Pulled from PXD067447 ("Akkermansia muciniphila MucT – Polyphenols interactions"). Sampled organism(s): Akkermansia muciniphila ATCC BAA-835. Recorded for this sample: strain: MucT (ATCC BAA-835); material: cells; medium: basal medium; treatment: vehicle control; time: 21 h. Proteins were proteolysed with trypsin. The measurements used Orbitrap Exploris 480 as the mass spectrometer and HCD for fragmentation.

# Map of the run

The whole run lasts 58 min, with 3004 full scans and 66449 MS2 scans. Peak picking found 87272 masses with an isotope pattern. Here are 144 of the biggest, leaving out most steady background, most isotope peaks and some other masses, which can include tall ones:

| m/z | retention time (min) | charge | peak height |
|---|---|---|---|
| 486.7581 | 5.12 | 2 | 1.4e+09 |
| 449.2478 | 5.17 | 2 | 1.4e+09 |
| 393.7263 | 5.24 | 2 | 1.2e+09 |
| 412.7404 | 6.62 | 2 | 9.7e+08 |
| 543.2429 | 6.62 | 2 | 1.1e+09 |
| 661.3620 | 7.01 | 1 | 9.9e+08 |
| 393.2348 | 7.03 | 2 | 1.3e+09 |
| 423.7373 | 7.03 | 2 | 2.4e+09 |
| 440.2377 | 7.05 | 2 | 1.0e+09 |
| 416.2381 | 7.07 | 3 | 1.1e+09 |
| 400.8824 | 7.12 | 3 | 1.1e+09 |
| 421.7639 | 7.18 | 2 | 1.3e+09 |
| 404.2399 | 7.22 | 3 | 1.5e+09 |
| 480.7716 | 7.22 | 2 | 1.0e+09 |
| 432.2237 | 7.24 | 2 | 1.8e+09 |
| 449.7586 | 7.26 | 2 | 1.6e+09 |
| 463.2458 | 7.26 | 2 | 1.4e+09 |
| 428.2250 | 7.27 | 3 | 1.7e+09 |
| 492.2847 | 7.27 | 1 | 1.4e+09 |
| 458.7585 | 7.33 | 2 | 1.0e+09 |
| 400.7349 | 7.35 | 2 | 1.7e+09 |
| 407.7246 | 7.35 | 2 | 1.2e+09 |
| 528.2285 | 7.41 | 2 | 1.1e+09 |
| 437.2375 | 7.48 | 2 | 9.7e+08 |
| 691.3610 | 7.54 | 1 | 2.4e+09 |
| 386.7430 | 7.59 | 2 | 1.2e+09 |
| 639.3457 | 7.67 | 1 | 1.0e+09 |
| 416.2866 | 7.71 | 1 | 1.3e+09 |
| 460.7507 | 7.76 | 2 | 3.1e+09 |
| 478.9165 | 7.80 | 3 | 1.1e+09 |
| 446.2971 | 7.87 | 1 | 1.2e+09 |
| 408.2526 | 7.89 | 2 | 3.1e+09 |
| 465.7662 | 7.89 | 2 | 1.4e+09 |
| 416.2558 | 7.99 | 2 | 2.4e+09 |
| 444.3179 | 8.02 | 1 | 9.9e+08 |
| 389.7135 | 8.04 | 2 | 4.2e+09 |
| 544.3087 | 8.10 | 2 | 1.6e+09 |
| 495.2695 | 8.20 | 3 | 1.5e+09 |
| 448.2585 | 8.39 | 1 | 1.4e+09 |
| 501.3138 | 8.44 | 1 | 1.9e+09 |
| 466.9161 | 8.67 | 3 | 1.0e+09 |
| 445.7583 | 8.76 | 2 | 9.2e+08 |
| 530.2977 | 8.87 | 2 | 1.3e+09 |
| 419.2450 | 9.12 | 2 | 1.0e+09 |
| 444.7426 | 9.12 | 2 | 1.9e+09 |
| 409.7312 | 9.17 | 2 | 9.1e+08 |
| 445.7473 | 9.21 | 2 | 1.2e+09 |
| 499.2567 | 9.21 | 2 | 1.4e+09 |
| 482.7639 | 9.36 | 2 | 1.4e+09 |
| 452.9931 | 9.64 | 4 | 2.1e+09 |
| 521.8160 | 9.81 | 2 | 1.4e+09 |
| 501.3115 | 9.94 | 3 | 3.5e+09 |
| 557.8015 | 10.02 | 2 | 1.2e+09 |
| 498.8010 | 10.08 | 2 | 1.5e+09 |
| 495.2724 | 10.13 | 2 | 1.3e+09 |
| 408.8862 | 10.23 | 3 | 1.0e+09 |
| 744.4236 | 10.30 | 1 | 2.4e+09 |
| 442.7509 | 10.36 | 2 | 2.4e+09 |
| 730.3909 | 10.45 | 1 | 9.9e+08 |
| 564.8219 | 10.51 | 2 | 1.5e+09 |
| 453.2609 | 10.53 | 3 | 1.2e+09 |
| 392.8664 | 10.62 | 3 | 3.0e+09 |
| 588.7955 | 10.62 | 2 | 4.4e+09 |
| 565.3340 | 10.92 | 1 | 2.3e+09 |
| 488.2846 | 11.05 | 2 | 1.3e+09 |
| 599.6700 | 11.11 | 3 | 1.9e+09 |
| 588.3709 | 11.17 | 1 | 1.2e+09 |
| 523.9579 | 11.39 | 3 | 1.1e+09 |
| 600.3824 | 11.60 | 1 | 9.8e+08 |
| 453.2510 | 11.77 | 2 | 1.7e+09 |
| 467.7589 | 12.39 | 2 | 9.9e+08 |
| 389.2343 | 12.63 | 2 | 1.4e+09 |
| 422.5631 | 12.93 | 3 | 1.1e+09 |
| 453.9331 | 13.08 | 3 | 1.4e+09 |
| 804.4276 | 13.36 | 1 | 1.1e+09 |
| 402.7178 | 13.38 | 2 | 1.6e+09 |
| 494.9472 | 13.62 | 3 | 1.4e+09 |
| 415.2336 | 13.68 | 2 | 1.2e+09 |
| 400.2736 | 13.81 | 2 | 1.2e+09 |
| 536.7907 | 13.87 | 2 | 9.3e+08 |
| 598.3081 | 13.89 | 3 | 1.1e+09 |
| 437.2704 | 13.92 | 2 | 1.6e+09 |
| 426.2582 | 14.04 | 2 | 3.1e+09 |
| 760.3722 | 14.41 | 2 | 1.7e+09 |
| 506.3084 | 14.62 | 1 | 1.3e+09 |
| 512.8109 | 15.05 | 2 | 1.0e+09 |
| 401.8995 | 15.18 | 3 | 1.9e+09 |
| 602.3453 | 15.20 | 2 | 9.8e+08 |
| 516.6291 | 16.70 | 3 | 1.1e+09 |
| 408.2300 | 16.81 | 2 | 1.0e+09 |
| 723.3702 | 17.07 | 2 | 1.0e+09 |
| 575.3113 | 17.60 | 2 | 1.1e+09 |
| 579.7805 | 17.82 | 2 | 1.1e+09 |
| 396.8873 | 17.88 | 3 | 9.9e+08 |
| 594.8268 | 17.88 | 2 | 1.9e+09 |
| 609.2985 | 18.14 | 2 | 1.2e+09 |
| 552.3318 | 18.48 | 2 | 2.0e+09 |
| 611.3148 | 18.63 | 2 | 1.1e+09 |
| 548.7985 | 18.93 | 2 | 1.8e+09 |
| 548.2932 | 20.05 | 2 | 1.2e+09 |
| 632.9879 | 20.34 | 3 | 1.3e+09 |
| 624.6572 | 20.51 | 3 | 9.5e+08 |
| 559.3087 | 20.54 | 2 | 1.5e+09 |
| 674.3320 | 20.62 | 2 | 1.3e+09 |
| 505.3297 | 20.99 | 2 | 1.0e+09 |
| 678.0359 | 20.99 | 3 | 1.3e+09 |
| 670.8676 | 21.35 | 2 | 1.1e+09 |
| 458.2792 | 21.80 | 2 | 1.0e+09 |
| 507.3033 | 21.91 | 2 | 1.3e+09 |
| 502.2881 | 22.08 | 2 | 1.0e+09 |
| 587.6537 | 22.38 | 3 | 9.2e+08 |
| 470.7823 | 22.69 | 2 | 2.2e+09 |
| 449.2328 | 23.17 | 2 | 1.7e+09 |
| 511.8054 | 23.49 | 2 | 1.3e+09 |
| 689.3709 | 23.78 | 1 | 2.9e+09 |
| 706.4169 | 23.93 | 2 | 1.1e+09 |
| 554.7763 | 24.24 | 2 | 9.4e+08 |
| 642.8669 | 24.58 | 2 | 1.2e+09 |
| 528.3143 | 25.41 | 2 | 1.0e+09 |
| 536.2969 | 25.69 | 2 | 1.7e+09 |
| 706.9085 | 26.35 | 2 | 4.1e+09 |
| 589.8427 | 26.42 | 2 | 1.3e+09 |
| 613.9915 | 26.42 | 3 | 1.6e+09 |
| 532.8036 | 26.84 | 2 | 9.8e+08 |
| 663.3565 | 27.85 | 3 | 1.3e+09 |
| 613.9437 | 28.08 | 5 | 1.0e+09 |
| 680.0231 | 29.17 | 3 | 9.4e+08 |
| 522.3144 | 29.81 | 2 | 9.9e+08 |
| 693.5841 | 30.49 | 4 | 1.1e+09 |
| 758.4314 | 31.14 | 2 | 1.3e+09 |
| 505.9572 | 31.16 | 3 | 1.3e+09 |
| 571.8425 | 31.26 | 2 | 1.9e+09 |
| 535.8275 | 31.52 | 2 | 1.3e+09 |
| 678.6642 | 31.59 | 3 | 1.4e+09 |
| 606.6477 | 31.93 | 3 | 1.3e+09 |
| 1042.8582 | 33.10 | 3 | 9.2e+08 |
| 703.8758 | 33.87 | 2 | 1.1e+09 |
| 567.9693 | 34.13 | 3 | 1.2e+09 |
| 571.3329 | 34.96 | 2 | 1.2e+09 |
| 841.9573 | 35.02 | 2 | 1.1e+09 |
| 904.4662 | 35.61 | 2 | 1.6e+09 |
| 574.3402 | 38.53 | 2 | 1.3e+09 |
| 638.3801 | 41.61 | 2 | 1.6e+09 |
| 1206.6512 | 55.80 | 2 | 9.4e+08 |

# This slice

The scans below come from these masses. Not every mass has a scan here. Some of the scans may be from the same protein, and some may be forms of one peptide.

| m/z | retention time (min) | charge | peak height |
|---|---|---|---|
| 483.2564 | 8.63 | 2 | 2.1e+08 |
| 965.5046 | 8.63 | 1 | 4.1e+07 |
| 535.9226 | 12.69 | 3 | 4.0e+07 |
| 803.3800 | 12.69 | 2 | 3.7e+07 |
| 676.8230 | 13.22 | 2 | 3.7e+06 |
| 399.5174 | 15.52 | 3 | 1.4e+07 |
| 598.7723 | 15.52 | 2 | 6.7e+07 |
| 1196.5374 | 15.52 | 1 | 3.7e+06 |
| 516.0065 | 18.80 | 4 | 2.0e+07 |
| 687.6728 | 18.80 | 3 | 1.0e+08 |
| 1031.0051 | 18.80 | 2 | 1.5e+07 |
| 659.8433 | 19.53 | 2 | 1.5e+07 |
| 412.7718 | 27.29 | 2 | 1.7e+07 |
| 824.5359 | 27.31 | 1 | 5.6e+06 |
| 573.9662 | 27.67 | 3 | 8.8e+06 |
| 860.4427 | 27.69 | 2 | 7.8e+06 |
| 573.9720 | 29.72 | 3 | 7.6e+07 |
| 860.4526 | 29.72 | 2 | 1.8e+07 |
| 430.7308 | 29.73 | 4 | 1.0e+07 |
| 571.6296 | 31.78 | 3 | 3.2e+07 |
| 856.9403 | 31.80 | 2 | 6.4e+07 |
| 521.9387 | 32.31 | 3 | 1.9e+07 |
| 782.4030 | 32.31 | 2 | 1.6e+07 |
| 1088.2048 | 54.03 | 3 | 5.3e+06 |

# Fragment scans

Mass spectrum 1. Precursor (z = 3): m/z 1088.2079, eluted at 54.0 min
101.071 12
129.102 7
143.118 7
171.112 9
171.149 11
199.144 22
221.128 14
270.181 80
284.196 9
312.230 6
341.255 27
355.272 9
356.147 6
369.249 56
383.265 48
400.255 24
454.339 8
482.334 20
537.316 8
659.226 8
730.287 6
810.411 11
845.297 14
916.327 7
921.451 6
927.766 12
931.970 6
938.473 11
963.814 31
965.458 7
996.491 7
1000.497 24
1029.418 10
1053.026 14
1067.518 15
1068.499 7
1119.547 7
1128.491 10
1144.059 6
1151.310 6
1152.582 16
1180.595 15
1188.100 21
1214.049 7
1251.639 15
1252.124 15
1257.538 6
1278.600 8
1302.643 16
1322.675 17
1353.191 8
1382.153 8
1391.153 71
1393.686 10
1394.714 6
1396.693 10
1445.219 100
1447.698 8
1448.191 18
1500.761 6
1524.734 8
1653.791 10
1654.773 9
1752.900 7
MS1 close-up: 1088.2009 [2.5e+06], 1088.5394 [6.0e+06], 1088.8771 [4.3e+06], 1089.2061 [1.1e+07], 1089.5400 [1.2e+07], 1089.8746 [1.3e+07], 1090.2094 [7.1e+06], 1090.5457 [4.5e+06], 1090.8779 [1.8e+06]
Suggested sequence: VVAVLPEEGMDADALVEMAAALEQGSEHPVGK
P(correct): 99%
Competing matches: none close
Protein: Heavy metal translocating P-type ATPase (Amuc_0876, B2UQH4)
Ion assignments:
101.071 12 immonium Q
129.102 7 y1-H2O
143.118 7 internal VA-CO
171.112 9 internal VA
171.149 11 a2
199.144 22 b2
221.128 14 n/a
270.181 80 b3
284.196 9 internal AVL
312.230 6 n/a
341.255 27 a4
355.272 9 n/a
356.147 6 internal PEE
369.249 56 b4
383.265 48 internal VAVL
400.255 24 y4
454.339 8 a5
482.334 20 b5
537.316 8 y5
659.226 8 n/a
730.287 6 n/a
810.411 11 y8
845.297 14 n/a
916.327 7 n/a
921.451 6 y9-NH3
927.766 12 n/a
931.970 6 n/a
938.473 11 y9
963.814 31 n/a
965.458 7 n/a
996.491 7 n/a
1000.497 24 n/a
1029.418 10 n/a
1053.026 14 y21-H2O++
1067.518 15 y10
1068.499 7 n/a
1119.547 7 y22++
1128.491 10 n/a
1144.059 6 n/a
1151.310 6 n/a
1152.582 16 n/a
1180.595 15 y11
1188.100 21 n/a
1214.049 7 n/a
1251.639 15 y12
1252.124 15 n/a
1257.538 6 n/a
1278.600 8 n/a
1302.643 16 n/a
1322.675 17 y13
1353.191 8 n/a
1382.153 8 y27-H2O++
1391.153 71 y27++
1393.686 10 y14
1394.714 6 n/a
1396.693 10 n/a
1445.219 100 n/a
1447.698 8 y28++
1448.191 18 y28++ isotope
1500.761 6 n/a
1524.734 8 y15
1653.791 10 y16
1654.773 9 n/a
1752.900 7 n/a

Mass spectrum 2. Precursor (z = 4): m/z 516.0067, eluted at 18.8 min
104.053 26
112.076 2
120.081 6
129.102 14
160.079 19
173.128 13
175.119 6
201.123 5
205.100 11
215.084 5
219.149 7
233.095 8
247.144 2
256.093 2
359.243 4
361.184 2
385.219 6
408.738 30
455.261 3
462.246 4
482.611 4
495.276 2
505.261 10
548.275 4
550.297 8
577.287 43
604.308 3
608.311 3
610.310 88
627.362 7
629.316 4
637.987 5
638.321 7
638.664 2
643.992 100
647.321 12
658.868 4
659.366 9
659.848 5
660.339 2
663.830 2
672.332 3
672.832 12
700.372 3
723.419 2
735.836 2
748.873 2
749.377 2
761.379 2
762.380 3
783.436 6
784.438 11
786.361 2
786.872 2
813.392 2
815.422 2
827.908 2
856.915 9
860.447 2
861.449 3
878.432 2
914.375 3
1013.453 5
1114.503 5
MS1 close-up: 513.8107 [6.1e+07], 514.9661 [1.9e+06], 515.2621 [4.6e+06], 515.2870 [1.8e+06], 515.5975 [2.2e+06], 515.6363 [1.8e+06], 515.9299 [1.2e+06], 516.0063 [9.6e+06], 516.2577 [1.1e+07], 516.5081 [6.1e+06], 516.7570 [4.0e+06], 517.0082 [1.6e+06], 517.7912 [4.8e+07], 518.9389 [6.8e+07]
Suggested sequence: MTVSEEREPADVSRDLAR
P(correct): 99%
Competing matches: none close
Protein: Adenylate kinase (adk, B2UQN1)
Ion assignments:
104.053 26 immonium M
112.076 2 n/a
120.081 6 n/a
129.102 14 n/a
160.079 19 n/a
173.128 13 internal TV-CO
175.119 6 y1
201.123 5 internal TV
205.100 11 a2
215.084 5 b2-H2O
219.149 7 n/a
233.095 8 b2
247.144 2 n/a
256.093 2 n/a
359.243 4 y3
361.184 2 n/a
385.219 6 internal RDL
408.738 30 y7++
455.261 3 n/a
462.246 4 y12+++
482.611 4 n/a
495.276 2 n/a
505.261 10 y13+++
548.275 4 y14+++
550.297 8 y10++
577.287 43 y15+++
604.308 3 n/a
608.311 3 n/a
610.310 88 y16+++
627.362 7 n/a
629.316 4 n/a
637.987 5 n/a
638.321 7 n/a
638.664 2 n/a
643.992 100 y17+++
647.321 12 n/a
658.868 4 n/a
659.366 9 n/a
659.848 5 n/a
660.339 2 n/a
663.830 2 n/a
672.332 3 n/a
672.832 12 n/a
700.372 3 y6-NH3
723.419 2 n/a
735.836 2 n/a
748.873 2 y13-NH3++
749.377 2 y13-NH3++ isotope
761.379 2 n/a
762.380 3 n/a
783.436 6 n/a
784.438 11 n/a
786.361 2 n/a
786.872 2 n/a
813.392 2 y14-NH3++
815.422 2 n/a
827.908 2 n/a
856.915 9 y15-NH3++
860.447 2 n/a
861.449 3 n/a
878.432 2 n/a
914.375 3 n/a
1013.453 5 n/a
1114.503 5 n/a

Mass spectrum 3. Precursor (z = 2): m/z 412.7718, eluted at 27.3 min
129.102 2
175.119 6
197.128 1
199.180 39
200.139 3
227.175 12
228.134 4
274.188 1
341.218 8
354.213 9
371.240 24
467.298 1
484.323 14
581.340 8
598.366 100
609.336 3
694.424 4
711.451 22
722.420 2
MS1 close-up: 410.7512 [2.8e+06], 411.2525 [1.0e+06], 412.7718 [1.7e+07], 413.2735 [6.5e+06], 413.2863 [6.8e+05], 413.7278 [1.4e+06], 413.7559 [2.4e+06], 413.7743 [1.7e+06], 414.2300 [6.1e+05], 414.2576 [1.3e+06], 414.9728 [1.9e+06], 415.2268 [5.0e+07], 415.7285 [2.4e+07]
Suggested sequence: LLNLPVR
P(correct): 99%
Competing matches: none close
Protein: Heavy metal translocating P-type ATPase (Amuc_0876, B2UQH4)
Ion assignments:
129.102 2 n/a
175.119 6 y1
197.128 1 internal PV
199.180 39 a2
200.139 3 internal LN-CO
227.175 12 b2
228.134 4 internal LN
274.188 1 y2
341.218 8 b3
354.213 9 y3-NH3
371.240 24 y3
467.298 1 y4-NH3
484.323 14 y4
581.340 8 y5-NH3
598.366 100 y5
609.336 3 n/a
694.424 4 y6-NH3
711.451 22 y6
722.420 2 n/a

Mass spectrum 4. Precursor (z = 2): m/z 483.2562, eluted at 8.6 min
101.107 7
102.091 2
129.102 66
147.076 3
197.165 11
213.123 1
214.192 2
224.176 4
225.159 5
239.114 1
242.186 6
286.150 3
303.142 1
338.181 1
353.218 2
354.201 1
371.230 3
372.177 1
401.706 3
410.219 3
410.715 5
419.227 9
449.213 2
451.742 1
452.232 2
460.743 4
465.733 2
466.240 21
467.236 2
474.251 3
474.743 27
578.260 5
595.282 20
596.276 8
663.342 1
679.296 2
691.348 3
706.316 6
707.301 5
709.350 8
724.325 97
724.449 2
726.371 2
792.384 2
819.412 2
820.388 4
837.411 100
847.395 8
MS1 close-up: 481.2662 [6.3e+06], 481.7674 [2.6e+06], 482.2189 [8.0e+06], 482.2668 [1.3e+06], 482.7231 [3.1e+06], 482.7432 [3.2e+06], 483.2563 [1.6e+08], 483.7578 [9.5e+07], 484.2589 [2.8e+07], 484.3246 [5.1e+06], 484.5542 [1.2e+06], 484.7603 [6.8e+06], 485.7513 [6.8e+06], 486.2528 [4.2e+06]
Suggested sequence: KLEEYRQ
P(correct): 99%
Competing matches: none close
Protein: Adenylate kinase (adk, B2UQN1)
Ion assignments:
101.107 7 a1
102.091 2 n/a
129.102 66 n/a
147.076 3 y1
197.165 11 n/a
213.123 1 n/a
214.192 2 a2
224.176 4 b2-H2O
225.159 5 b2-NH3
239.114 1 n/a
242.186 6 b2
286.150 3 y2-NH3
303.142 1 n/a
338.181 1 n/a
353.218 2 b3-H2O
354.201 1 b3-NH3
371.230 3 b3
372.177 1 internal LEE
401.706 3 b6-NH3++
410.219 3 b6++
410.715 5 n/a
419.227 9 n/a
449.213 2 y3-NH3
451.742 1 n/a
452.232 2 n/a
460.743 4 n/a
465.733 2 n/a
466.240 21 y3
467.236 2 n/a
474.251 3 prec-H2O++
474.743 27 prec-NH3++
578.260 5 y4-NH3
595.282 20 y4
596.276 8 n/a
663.342 1 n/a
679.296 2 n/a
691.348 3 n/a
706.316 6 y5-H2O
707.301 5 y5-NH3
709.350 8 n/a
724.325 97 y5
724.449 2 n/a
726.371 2 n/a
792.384 2 n/a
819.412 2 n/a
820.388 4 y6-NH3
837.411 100 y6
847.395 8 n/a

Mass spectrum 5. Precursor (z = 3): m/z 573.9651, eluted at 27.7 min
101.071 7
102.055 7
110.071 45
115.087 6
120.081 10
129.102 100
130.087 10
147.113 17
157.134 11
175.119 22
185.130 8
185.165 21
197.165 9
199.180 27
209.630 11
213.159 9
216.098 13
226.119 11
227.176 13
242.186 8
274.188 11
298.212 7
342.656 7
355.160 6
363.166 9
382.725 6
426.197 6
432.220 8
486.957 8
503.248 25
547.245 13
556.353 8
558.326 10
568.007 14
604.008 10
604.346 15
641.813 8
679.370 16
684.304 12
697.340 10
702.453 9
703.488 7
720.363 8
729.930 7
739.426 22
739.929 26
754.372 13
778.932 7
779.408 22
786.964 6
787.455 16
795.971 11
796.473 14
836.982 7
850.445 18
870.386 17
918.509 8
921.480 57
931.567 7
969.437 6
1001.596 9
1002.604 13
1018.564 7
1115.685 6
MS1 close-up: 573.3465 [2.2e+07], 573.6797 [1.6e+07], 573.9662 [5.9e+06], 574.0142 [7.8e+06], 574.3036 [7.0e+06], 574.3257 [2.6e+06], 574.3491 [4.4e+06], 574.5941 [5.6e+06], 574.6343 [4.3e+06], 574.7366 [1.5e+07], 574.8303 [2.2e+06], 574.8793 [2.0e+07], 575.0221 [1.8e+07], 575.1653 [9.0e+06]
Suggested sequence: LVPQEALVWHDGAER
P(correct): 99%
Competing matches: none close
Protein: Heavy metal translocating P-type ATPase (Amuc_0876, B2UQH4)
Ion assignments:
101.071 7 immonium Q
102.055 7 immonium E
110.071 45 immonium H
115.087 6 n/a
120.081 10 n/a
129.102 100 n/a
130.087 10 n/a
147.113 17 n/a
157.134 11 n/a
175.119 22 y1
185.130 8 n/a
185.165 21 a2
197.165 9 n/a
199.180 27 n/a
209.630 11 n/a
213.159 9 b2
216.098 13 n/a
226.119 11 n/a
227.176 13 n/a
242.186 8 n/a
274.188 11 n/a
298.212 7 n/a
342.656 7 y6++
355.160 6 internal PQE
363.166 9 n/a
382.725 6 n/a
426.197 6 internal PQEA
432.220 8 y4
486.957 8 n/a
503.248 25 y13+++
547.245 13 y5
556.353 8 n/a
558.326 10 n/a
568.007 14 n/a
604.008 10 n/a
604.346 15 n/a
641.813 8 y11++
679.370 16 n/a
684.304 12 y6
697.340 10 n/a
702.453 9 n/a
703.488 7 n/a
720.363 8 n/a
729.930 7 n/a
739.426 22 n/a
739.929 26 n/a
754.372 13 y13++
778.932 7 n/a
779.408 22 n/a
786.964 6 n/a
787.455 16 n/a
795.971 11 n/a
796.473 14 n/a
836.982 7 n/a
850.445 18 n/a
870.386 17 y7
918.509 8 n/a
921.480 57 n/a
931.567 7 n/a
969.437 6 n/a
1001.596 9 n/a
1002.604 13 n/a
1018.564 7 b9-H2O
1115.685 6 n/a
Likely interfering peptide: IIAAGGYIDVR, charge 2, m/z 574.33; its peaks: b2 (227.176) | y2 (274.188) | b3 (298.212) | y7 (779.408) | y8 (850.445) | y9 (921.480)

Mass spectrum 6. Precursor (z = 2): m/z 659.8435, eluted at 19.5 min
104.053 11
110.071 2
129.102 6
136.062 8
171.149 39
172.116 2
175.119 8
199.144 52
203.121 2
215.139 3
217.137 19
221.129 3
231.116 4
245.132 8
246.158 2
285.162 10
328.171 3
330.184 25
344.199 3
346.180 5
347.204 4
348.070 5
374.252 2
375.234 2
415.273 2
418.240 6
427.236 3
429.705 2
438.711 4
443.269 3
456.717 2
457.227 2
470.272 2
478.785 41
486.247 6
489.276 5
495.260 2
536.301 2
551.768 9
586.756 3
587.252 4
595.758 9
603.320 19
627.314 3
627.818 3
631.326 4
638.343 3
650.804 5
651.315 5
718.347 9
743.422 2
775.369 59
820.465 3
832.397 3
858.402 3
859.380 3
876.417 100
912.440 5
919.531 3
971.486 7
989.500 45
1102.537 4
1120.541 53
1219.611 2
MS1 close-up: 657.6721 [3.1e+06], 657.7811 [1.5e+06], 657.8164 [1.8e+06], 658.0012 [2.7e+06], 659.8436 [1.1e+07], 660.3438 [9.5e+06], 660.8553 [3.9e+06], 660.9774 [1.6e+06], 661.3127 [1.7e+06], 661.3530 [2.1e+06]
Suggested sequence: VVMLTGDNAATAR
P(correct): 99%
Competing matches: none close
Protein: Heavy metal translocating P-type ATPase (Amuc_0876, B2UQH4)
Ion assignments:
104.053 11 immonium M
110.071 2 n/a
129.102 6 n/a
136.062 8 n/a
171.149 39 a2
172.116 2 n/a
175.119 8 y1
199.144 52 b2
203.121 2 internal VM-CO
215.139 3 internal LT
217.137 19 internal ML-CO
221.129 3 n/a
231.116 4 internal VM
245.132 8 internal ML
246.158 2 y2
285.162 10 n/a
328.171 3 internal MLT-H2O
330.184 25 b3
344.199 3 internal VML
346.180 5 internal MLT
347.204 4 y3
348.070 5 n/a
374.252 2 n/a
375.234 2 n/a
415.273 2 a4
418.240 6 y4
427.236 3 n/a
429.705 2 y9-H2O++
438.711 4 y9++
443.269 3 b4
456.717 2 n/a
457.227 2 n/a
470.272 2 n/a
478.785 41 n/a
486.247 6 y10-H2O++
489.276 5 y5
495.260 2 n/a
536.301 2 n/a
551.768 9 y11-H2O++
586.756 3 n/a
587.252 4 n/a
595.758 9 n/a
603.320 19 y6
627.314 3 n/a
627.818 3 n/a
631.326 4 n/a
638.343 3 n/a
650.804 5 n/a
651.315 5 n/a
718.347 9 y7
743.422 2 n/a
775.369 59 y8
820.465 3 n/a
832.397 3 n/a
858.402 3 y9-H2O
859.380 3 n/a
876.417 100 y9
912.440 5 n/a
919.531 3 n/a
971.486 7 y10-H2O
989.500 45 y10
1102.537 4 y11-H2O
1120.541 53 y11
1219.611 2 y12

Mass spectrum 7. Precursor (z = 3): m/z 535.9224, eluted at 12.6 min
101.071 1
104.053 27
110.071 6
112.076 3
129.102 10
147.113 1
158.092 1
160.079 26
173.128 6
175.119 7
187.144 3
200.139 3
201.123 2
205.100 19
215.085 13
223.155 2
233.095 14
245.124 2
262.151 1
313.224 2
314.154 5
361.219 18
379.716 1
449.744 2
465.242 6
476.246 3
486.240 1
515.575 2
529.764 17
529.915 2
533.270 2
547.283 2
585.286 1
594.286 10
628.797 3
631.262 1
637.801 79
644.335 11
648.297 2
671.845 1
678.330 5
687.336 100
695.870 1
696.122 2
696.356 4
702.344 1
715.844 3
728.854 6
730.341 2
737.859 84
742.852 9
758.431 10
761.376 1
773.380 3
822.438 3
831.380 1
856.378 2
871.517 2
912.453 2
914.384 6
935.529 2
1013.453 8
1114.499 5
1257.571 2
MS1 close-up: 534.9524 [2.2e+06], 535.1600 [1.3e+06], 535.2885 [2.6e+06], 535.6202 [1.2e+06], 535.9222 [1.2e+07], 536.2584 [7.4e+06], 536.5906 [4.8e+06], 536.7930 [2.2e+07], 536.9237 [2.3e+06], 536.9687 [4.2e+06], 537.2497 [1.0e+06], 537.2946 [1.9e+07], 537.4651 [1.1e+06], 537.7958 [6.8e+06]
Suggested sequence: MTVSEEREPADVSR
P(correct): 99%
Competing matches: none close
Protein: Adenylate kinase (adk, B2UQN1)
Ion assignments:
101.071 1 n/a
104.053 27 immonium M
110.071 6 n/a
112.076 3 n/a
129.102 10 n/a
147.113 1 n/a
158.092 1 y1-NH3
160.079 26 n/a
173.128 6 internal TV-CO
175.119 7 y1
187.144 3 n/a
200.139 3 n/a
201.123 2 internal TV
205.100 19 a2
215.085 13 b2-H2O
223.155 2 n/a
233.095 14 b2
245.124 2 y2-NH3
262.151 1 y2
313.224 2 n/a
314.154 5 b3-H2O
361.219 18 y3
379.716 1 n/a
449.744 2 n/a
465.242 6 y8++
476.246 3 y4
486.240 1 n/a
515.575 2 n/a
529.764 17 y9++
529.915 2 prec-H2O+++
533.270 2 n/a
547.283 2 y5
585.286 1 y10-H2O++
594.286 10 y10++
628.797 3 y11-H2O++
631.262 1 n/a
637.801 79 y11++
644.335 11 y6
648.297 2 n/a
671.845 1 n/a
678.330 5 y12-H2O++
687.336 100 y12++
695.870 1 n/a
696.122 2 n/a
696.356 4 n/a
702.344 1 n/a
715.844 3 n/a
728.854 6 y13-H2O++
730.341 2 n/a
737.859 84 y13++
742.852 9 n/a
758.431 10 n/a
761.376 1 n/a
773.380 3 y7
822.438 3 n/a
831.380 1 n/a
856.378 2 n/a
871.517 2 n/a
912.453 2 y8-NH3
914.384 6 n/a
935.529 2 n/a
1013.453 8 n/a
1114.499 5 n/a
1257.571 2 y11-NH3

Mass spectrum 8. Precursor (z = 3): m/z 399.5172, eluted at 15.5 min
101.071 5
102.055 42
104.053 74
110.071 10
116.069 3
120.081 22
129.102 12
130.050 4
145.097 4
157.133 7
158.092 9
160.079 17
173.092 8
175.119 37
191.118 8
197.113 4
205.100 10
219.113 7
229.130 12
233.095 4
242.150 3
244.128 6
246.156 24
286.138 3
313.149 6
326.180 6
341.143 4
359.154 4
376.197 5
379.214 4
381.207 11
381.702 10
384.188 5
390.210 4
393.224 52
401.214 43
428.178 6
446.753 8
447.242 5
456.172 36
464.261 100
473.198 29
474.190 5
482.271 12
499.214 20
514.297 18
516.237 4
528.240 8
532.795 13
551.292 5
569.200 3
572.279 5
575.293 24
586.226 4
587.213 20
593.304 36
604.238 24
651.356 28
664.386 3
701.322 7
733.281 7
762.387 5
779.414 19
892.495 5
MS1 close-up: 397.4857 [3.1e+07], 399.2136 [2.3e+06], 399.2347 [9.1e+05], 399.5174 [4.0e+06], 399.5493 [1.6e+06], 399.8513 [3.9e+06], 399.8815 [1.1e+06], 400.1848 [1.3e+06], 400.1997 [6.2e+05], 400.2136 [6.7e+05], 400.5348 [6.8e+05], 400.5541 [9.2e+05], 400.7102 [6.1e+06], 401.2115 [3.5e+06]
Suggested sequence: KDDNMEAFAR
P(correct): 99%
Competing matches: none close
Protein: Adenylate kinase (adk, B2UQN1)
Ion assignments:
101.071 5 n/a
102.055 42 immonium E
104.053 74 immonium M
110.071 10 n/a
116.069 3 n/a
120.081 22 immonium F
129.102 12 n/a
130.050 4 n/a
145.097 4 n/a
157.133 7 n/a
158.092 9 y1-NH3
160.079 17 n/a
173.092 8 n/a
175.119 37 y1
191.118 8 internal AF-CO
197.113 4 y3++
205.100 10 n/a
219.113 7 internal AF
229.130 12 y2-NH3
233.095 4 n/a
242.150 3 n/a
244.128 6 b2
246.156 24 y2
286.138 3 n/a
313.149 6 n/a
326.180 6 n/a
341.143 4 b3-H2O
359.154 4 b3
376.197 5 y3-NH3
379.214 4 n/a
381.207 11 n/a
381.702 10 n/a
384.188 5 n/a
390.210 4 n/a
393.224 52 y3
401.214 43 n/a
428.178 6 n/a
446.753 8 n/a
447.242 5 n/a
456.172 36 b4-NH3
464.261 100 y4
473.198 29 b4
474.190 5 n/a
482.271 12 n/a
499.214 20 n/a
514.297 18 n/a
516.237 4 n/a
528.240 8 n/a
532.795 13 n/a
551.292 5 n/a
569.200 3 n/a
572.279 5 n/a
575.293 24 y5-H2O
586.226 4 b5-H2O
587.213 20 b5-NH3
593.304 36 y5
604.238 24 b5
651.356 28 n/a
664.386 3 n/a
701.322 7 n/a
733.281 7 b6
762.387 5 n/a
779.414 19 n/a
892.495 5 n/a
Likely interfering peptide: MTAIQHIPER, charge 3, m/z 399.21; its peaks: b2 (233.095) | y3 (401.214) | y4 (514.297) | y5 (651.356) | y6 (779.414) | y7 (892.495)

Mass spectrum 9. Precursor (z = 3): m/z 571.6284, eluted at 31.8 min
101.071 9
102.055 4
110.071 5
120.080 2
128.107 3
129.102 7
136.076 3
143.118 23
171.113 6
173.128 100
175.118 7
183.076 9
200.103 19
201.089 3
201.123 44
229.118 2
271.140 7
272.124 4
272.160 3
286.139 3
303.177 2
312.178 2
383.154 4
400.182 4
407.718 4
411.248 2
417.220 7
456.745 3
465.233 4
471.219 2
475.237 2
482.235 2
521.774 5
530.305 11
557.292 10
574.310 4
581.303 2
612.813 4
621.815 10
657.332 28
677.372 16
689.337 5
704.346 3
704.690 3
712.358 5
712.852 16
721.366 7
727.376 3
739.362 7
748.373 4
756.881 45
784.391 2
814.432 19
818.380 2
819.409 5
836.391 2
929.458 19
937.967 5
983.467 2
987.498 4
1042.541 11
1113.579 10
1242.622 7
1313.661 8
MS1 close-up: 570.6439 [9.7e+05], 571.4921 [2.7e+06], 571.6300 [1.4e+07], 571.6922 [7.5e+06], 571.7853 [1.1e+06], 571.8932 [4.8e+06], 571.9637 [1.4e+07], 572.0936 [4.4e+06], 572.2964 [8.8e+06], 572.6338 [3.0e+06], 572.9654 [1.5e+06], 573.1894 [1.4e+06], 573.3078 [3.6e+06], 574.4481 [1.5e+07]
Suggested sequence: TVAQAEALDHFLNQR
P(correct): 99%
Competing matches: none close
Protein: Adenylate kinase (adk, B2UQN1)
Ion assignments:
101.071 9 immonium Q
102.055 4 immonium E
110.071 5 immonium H
120.080 2 immonium F
128.107 3 n/a
129.102 7 n/a
136.076 3 n/a
143.118 23 n/a
171.113 6 n/a
173.128 100 a2
175.118 7 y1
183.076 9 n/a
200.103 19 internal AQ
201.089 3 n/a
201.123 44 b2
229.118 2 internal LD
271.140 7 internal AQA
272.124 4 internal AEA
272.160 3 b3
286.139 3 n/a
303.177 2 y2
312.178 2 n/a
383.154 4 n/a
400.182 4 internal AQAE
407.718 4 y6++
411.248 2 n/a
417.220 7 y3
456.745 3 n/a
465.233 4 y7++
471.219 2 n/a
475.237 2 n/a
482.235 2 n/a
521.774 5 y8++
530.305 11 y4
557.292 10 y9++
574.310 4 n/a
581.303 2 n/a
612.813 4 y10-H2O++
621.815 10 y10++
657.332 28 y11++
677.372 16 y5
689.337 5 n/a
704.346 3 n/a
704.690 3 n/a
712.358 5 y12-H2O++
712.852 16 y12-NH3++
721.366 7 y12++
727.376 3 n/a
739.362 7 n/a
748.373 4 y13-NH3++
756.881 45 y13++
784.391 2 n/a
814.432 19 y6
818.380 2 n/a
819.409 5 n/a
836.391 2 n/a
929.458 19 y7
937.967 5 n/a
983.467 2 n/a
987.498 4 n/a
1042.541 11 y8
1113.579 10 y9
1242.622 7 y10
1313.661 8 y11
Likely interfering peptide: GIDISGVTHVINYRVPENAEDYVHR, charge 5, m/z 571.49; its peaks: b2 (171.113) | b3 (286.139) | y2 (312.178) | y3 (411.248) | y4 (574.310) | y5 (689.337) | y6 (818.380)

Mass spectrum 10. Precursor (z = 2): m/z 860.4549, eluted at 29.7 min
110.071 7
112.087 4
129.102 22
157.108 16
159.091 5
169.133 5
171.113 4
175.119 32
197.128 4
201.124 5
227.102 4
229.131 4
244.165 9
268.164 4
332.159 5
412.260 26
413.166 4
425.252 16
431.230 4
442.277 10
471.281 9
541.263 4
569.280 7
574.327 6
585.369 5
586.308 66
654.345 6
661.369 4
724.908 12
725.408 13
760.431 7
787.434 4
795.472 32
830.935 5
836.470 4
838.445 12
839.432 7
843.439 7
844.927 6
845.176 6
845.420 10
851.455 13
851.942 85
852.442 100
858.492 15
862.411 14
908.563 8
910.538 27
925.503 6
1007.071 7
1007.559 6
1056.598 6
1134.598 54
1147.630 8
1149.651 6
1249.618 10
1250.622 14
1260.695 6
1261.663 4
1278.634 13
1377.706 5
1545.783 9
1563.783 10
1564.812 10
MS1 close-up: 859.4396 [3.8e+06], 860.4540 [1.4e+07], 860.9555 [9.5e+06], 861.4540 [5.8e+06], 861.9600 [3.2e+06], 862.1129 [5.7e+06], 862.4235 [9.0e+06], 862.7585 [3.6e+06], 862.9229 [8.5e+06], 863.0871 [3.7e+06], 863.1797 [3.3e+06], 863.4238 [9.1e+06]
Suggested sequence: RWKDFEAMTLPVAR
P(correct): 99%
Competing matches: none close
Protein: Adenylate kinase (adk, B2UQN1)
Ion assignments:
110.071 7 n/a
112.087 4 immonium R-NH3
129.102 22 n/a
157.108 16 y1-H2O
159.091 5 immonium W
169.133 5 internal PV-CO
171.113 4 internal VA
175.119 32 y1
197.128 4 internal PV
201.124 5 n/a
227.102 4 n/a
229.131 4 y2-NH3
244.165 9 n/a
268.164 4 internal PVA
332.159 5 n/a
412.260 26 n/a
413.166 4 n/a
425.252 16 y4-NH3
431.230 4 n/a
442.277 10 y4
471.281 9 b3
541.263 4 n/a
569.280 7 b4-NH3
574.327 6 n/a
585.369 5 n/a
586.308 66 b4
654.345 6 n/a
661.369 4 n/a
724.908 12 n/a
725.408 13 n/a
760.431 7 n/a
787.434 4 y7
795.472 32 n/a
830.935 5 n/a
836.470 4 n/a
838.445 12 n/a
839.432 7 n/a
843.439 7 n/a
844.927 6 n/a
845.176 6 n/a
845.420 10 n/a
851.455 13 prec-H2O++
851.942 85 prec-NH3++
852.442 100 prec-NH3++ isotope
858.492 15 y8
862.411 14 b6
908.563 8 n/a
910.538 27 n/a
925.503 6 n/a
1007.071 7 n/a
1007.559 6 n/a
1056.598 6 n/a
1134.598 54 y10
1147.630 8 n/a
1149.651 6 n/a
1249.618 10 y11
1250.622 14 y11 isotope
1260.695 6 n/a
1261.663 4 n/a
1278.634 13 b10
1377.706 5 y12
1545.783 9 b13
1563.783 10 y13
1564.812 10 n/a

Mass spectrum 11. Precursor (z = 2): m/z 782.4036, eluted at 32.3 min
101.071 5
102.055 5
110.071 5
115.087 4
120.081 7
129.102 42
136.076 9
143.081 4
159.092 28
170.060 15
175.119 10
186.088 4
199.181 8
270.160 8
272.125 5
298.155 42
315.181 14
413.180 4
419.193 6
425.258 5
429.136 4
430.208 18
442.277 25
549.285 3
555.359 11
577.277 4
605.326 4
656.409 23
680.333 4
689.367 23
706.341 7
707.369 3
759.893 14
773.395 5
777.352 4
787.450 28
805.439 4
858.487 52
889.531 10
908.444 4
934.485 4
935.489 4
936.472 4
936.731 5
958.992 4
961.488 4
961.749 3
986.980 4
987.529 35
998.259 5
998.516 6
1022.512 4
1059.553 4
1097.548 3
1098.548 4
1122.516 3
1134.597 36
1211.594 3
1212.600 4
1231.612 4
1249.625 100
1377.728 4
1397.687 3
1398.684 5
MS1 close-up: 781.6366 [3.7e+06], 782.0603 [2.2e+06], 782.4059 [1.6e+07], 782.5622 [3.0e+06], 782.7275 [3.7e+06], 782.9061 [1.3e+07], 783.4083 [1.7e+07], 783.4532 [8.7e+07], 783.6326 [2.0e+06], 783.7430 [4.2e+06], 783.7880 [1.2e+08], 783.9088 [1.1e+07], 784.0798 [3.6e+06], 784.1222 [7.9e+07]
Against scan 10, this peptide measures about 156.10 Da lighter. Shared peaks include that scan's y1, y4, y7, y8, y10, y11 and y12. Moved by the same mass: that scan's b3 to 315.181 (b2 here), b4 to 430.208 (b3 here).
Suggested sequence: WKDFEAMTLPVAR
P(correct): 99%
Competing matches: none close
Protein: Adenylate kinase (adk, B2UQN1)
Ion assignments:
101.071 5 n/a
102.055 5 immonium E
110.071 5 n/a
115.087 4 n/a
120.081 7 immonium F
129.102 42 n/a
136.076 9 n/a
143.081 4 n/a
159.092 28 immonium W
170.060 15 n/a
175.119 10 y1
186.088 4 n/a
199.181 8 n/a
270.160 8 n/a
272.125 5 n/a
298.155 42 b2-NH3
315.181 14 b2
413.180 4 b3-NH3
419.193 6 n/a
425.258 5 n/a
429.136 4 n/a
430.208 18 b3
442.277 25 y4
549.285 3 a4
555.359 11 y5
577.277 4 b4
605.326 4 n/a
656.409 23 y6
680.333 4 n/a
689.367 23 y12++
706.341 7 n/a
707.369 3 n/a
759.893 14 n/a
773.395 5 prec-H2O++
777.352 4 b6
787.450 28 y7
805.439 4 n/a
858.487 52 y8
889.531 10 n/a
908.444 4 n/a
934.485 4 n/a
935.489 4 n/a
936.472 4 n/a
936.731 5 n/a
958.992 4 n/a
961.488 4 n/a
961.749 3 n/a
986.980 4 n/a
987.529 35 y9
998.259 5 n/a
998.516 6 n/a
1022.512 4 n/a
1059.553 4 n/a
1097.548 3 n/a
1098.548 4 n/a
1122.516 3 n/a
1134.597 36 y10
1211.594 3 n/a
1212.600 4 n/a
1231.612 4 y11-H2O
1249.625 100 y11
1377.728 4 y12
1397.687 3 n/a
1398.684 5 n/a

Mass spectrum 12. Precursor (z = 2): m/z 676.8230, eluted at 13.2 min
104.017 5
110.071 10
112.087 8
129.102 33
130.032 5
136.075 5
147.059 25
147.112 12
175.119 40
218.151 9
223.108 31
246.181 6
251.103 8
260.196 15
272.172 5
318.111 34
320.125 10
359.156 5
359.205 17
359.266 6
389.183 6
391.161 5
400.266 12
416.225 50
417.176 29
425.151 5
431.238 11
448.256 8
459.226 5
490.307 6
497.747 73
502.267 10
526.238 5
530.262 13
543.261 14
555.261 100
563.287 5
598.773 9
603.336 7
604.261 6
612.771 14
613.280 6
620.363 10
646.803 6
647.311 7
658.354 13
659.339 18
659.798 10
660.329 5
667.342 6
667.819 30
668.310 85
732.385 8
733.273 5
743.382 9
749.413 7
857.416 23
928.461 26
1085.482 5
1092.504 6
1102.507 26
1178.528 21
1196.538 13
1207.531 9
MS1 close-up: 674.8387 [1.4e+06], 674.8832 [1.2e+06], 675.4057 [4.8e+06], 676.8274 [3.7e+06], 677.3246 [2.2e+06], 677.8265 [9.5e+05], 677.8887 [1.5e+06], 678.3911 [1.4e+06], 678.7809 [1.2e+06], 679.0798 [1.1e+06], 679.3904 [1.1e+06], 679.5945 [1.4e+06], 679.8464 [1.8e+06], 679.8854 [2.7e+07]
Relative to scan 8, this peptide measures about 156.10 Da heavier. The peaks in common include that scan's b3, b6 and y1. Moved by the same mass: scan 8's y4 to 620.363 (y5 here), y5 to 749.413 (y6 here).
Suggested sequence: KDDNMEAFARR
P(correct): 99%
Competing matches: none close
Protein: Adenylate kinase (adk, B2UQN1)
Ion assignments:
104.017 5 n/a
110.071 10 n/a
112.087 8 immonium R-NH3
129.102 33 n/a
130.032 5 n/a
136.075 5 n/a
147.059 25 n/a
147.112 12 n/a
175.119 40 y1
218.151 9 n/a
223.108 31 n/a
246.181 6 n/a
251.103 8 n/a
260.196 15 n/a
272.172 5 n/a
318.111 34 n/a
320.125 10 n/a
359.156 5 b3
359.205 17 n/a
359.266 6 n/a
389.183 6 n/a
391.161 5 n/a
400.266 12 n/a
416.225 50 n/a
417.176 29 n/a
425.151 5 n/a
431.238 11 n/a
448.256 8 n/a
459.226 5 n/a
490.307 6 n/a
497.747 73 y8++
502.267 10 n/a
526.238 5 n/a
530.262 13 n/a
543.261 14 n/a
555.261 100 y9++
563.287 5 n/a
598.773 9 n/a
603.336 7 y5-NH3
604.261 6 y10-NH3++
612.771 14 y10++
613.280 6 n/a
620.363 10 y5
646.803 6 n/a
647.311 7 n/a
658.354 13 n/a
659.339 18 n/a
659.798 10 n/a
660.329 5 n/a
667.342 6 n/a
667.819 30 prec-H2O++
668.310 85 prec-NH3++
732.385 8 y6-NH3
733.273 5 b6
743.382 9 n/a
749.413 7 y6
857.416 23 n/a
928.461 26 n/a
1085.482 5 n/a
1092.504 6 y9-NH3
1102.507 26 n/a
1178.528 21 b10
1196.538 13 n/a
1207.531 9 y10-NH3

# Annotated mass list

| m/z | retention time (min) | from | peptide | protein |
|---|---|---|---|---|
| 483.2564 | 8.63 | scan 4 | KLEEYRQ | adk |
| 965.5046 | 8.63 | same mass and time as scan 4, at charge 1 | KLEEYRQ | adk |
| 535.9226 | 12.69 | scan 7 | MTVSEEREPADVSR | adk |
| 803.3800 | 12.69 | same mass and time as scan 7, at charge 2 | MTVSEEREPADVSR | adk |
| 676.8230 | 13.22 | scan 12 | KDDNMEAFARR | adk |
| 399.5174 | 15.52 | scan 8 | KDDNMEAFAR | adk |
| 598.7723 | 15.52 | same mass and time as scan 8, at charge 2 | KDDNMEAFAR | adk |
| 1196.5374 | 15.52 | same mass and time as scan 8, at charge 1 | KDDNMEAFAR | adk |
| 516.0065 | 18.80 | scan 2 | MTVSEEREPADVSRDLAR | adk |
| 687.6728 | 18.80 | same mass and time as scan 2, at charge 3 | MTVSEEREPADVSRDLAR | adk |
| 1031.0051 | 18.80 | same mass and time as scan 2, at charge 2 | MTVSEEREPADVSRDLAR | adk |
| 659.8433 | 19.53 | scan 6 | VVMLTGDNAATAR | Heavy metal translocating P-type ATPase (B2UQH4) |
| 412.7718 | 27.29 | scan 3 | LLNLPVR | Heavy metal translocating P-type ATPase (B2UQH4) |
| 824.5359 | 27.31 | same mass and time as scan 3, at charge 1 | LLNLPVR | Heavy metal translocating P-type ATPase (B2UQH4) |
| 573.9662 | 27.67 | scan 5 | LVPQEALVWHDGAER | Heavy metal translocating P-type ATPase (B2UQH4) |
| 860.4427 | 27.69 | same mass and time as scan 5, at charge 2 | LVPQEALVWHDGAER | Heavy metal translocating P-type ATPase (B2UQH4) |
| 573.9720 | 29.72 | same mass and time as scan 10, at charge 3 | RWKDFEAMTLPVAR | adk |
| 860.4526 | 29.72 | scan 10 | RWKDFEAMTLPVAR | adk |
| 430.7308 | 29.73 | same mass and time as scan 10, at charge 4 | RWKDFEAMTLPVAR | adk |
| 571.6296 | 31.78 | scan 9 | TVAQAEALDHFLNQR | adk |
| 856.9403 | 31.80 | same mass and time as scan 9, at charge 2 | TVAQAEALDHFLNQR | adk |
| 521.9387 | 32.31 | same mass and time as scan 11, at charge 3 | WKDFEAMTLPVAR | adk |
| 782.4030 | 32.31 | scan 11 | WKDFEAMTLPVAR | adk |
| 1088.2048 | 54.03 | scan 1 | VVAVLPEEGMDADALVEMAAALEQGSEHPVGK | Heavy metal translocating P-type ATPase (B2UQH4) |

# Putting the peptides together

- Scans 1, 3, 5 and 6: 4 peptides of Heavy metal translocating P-type ATPase (Amuc_0876, B2UQH4). These scans cover residues 231-245, 444-475, 483-489 and 580-592 of its 750 residues.
- Scans 2, 4, 7, 8, 9, 10, 11 and 12: 8 peptides of Adenylate kinase (adk, B2UQN1). These scans cover residues 92-106, 158-181 and 192-216 of its 216 residues.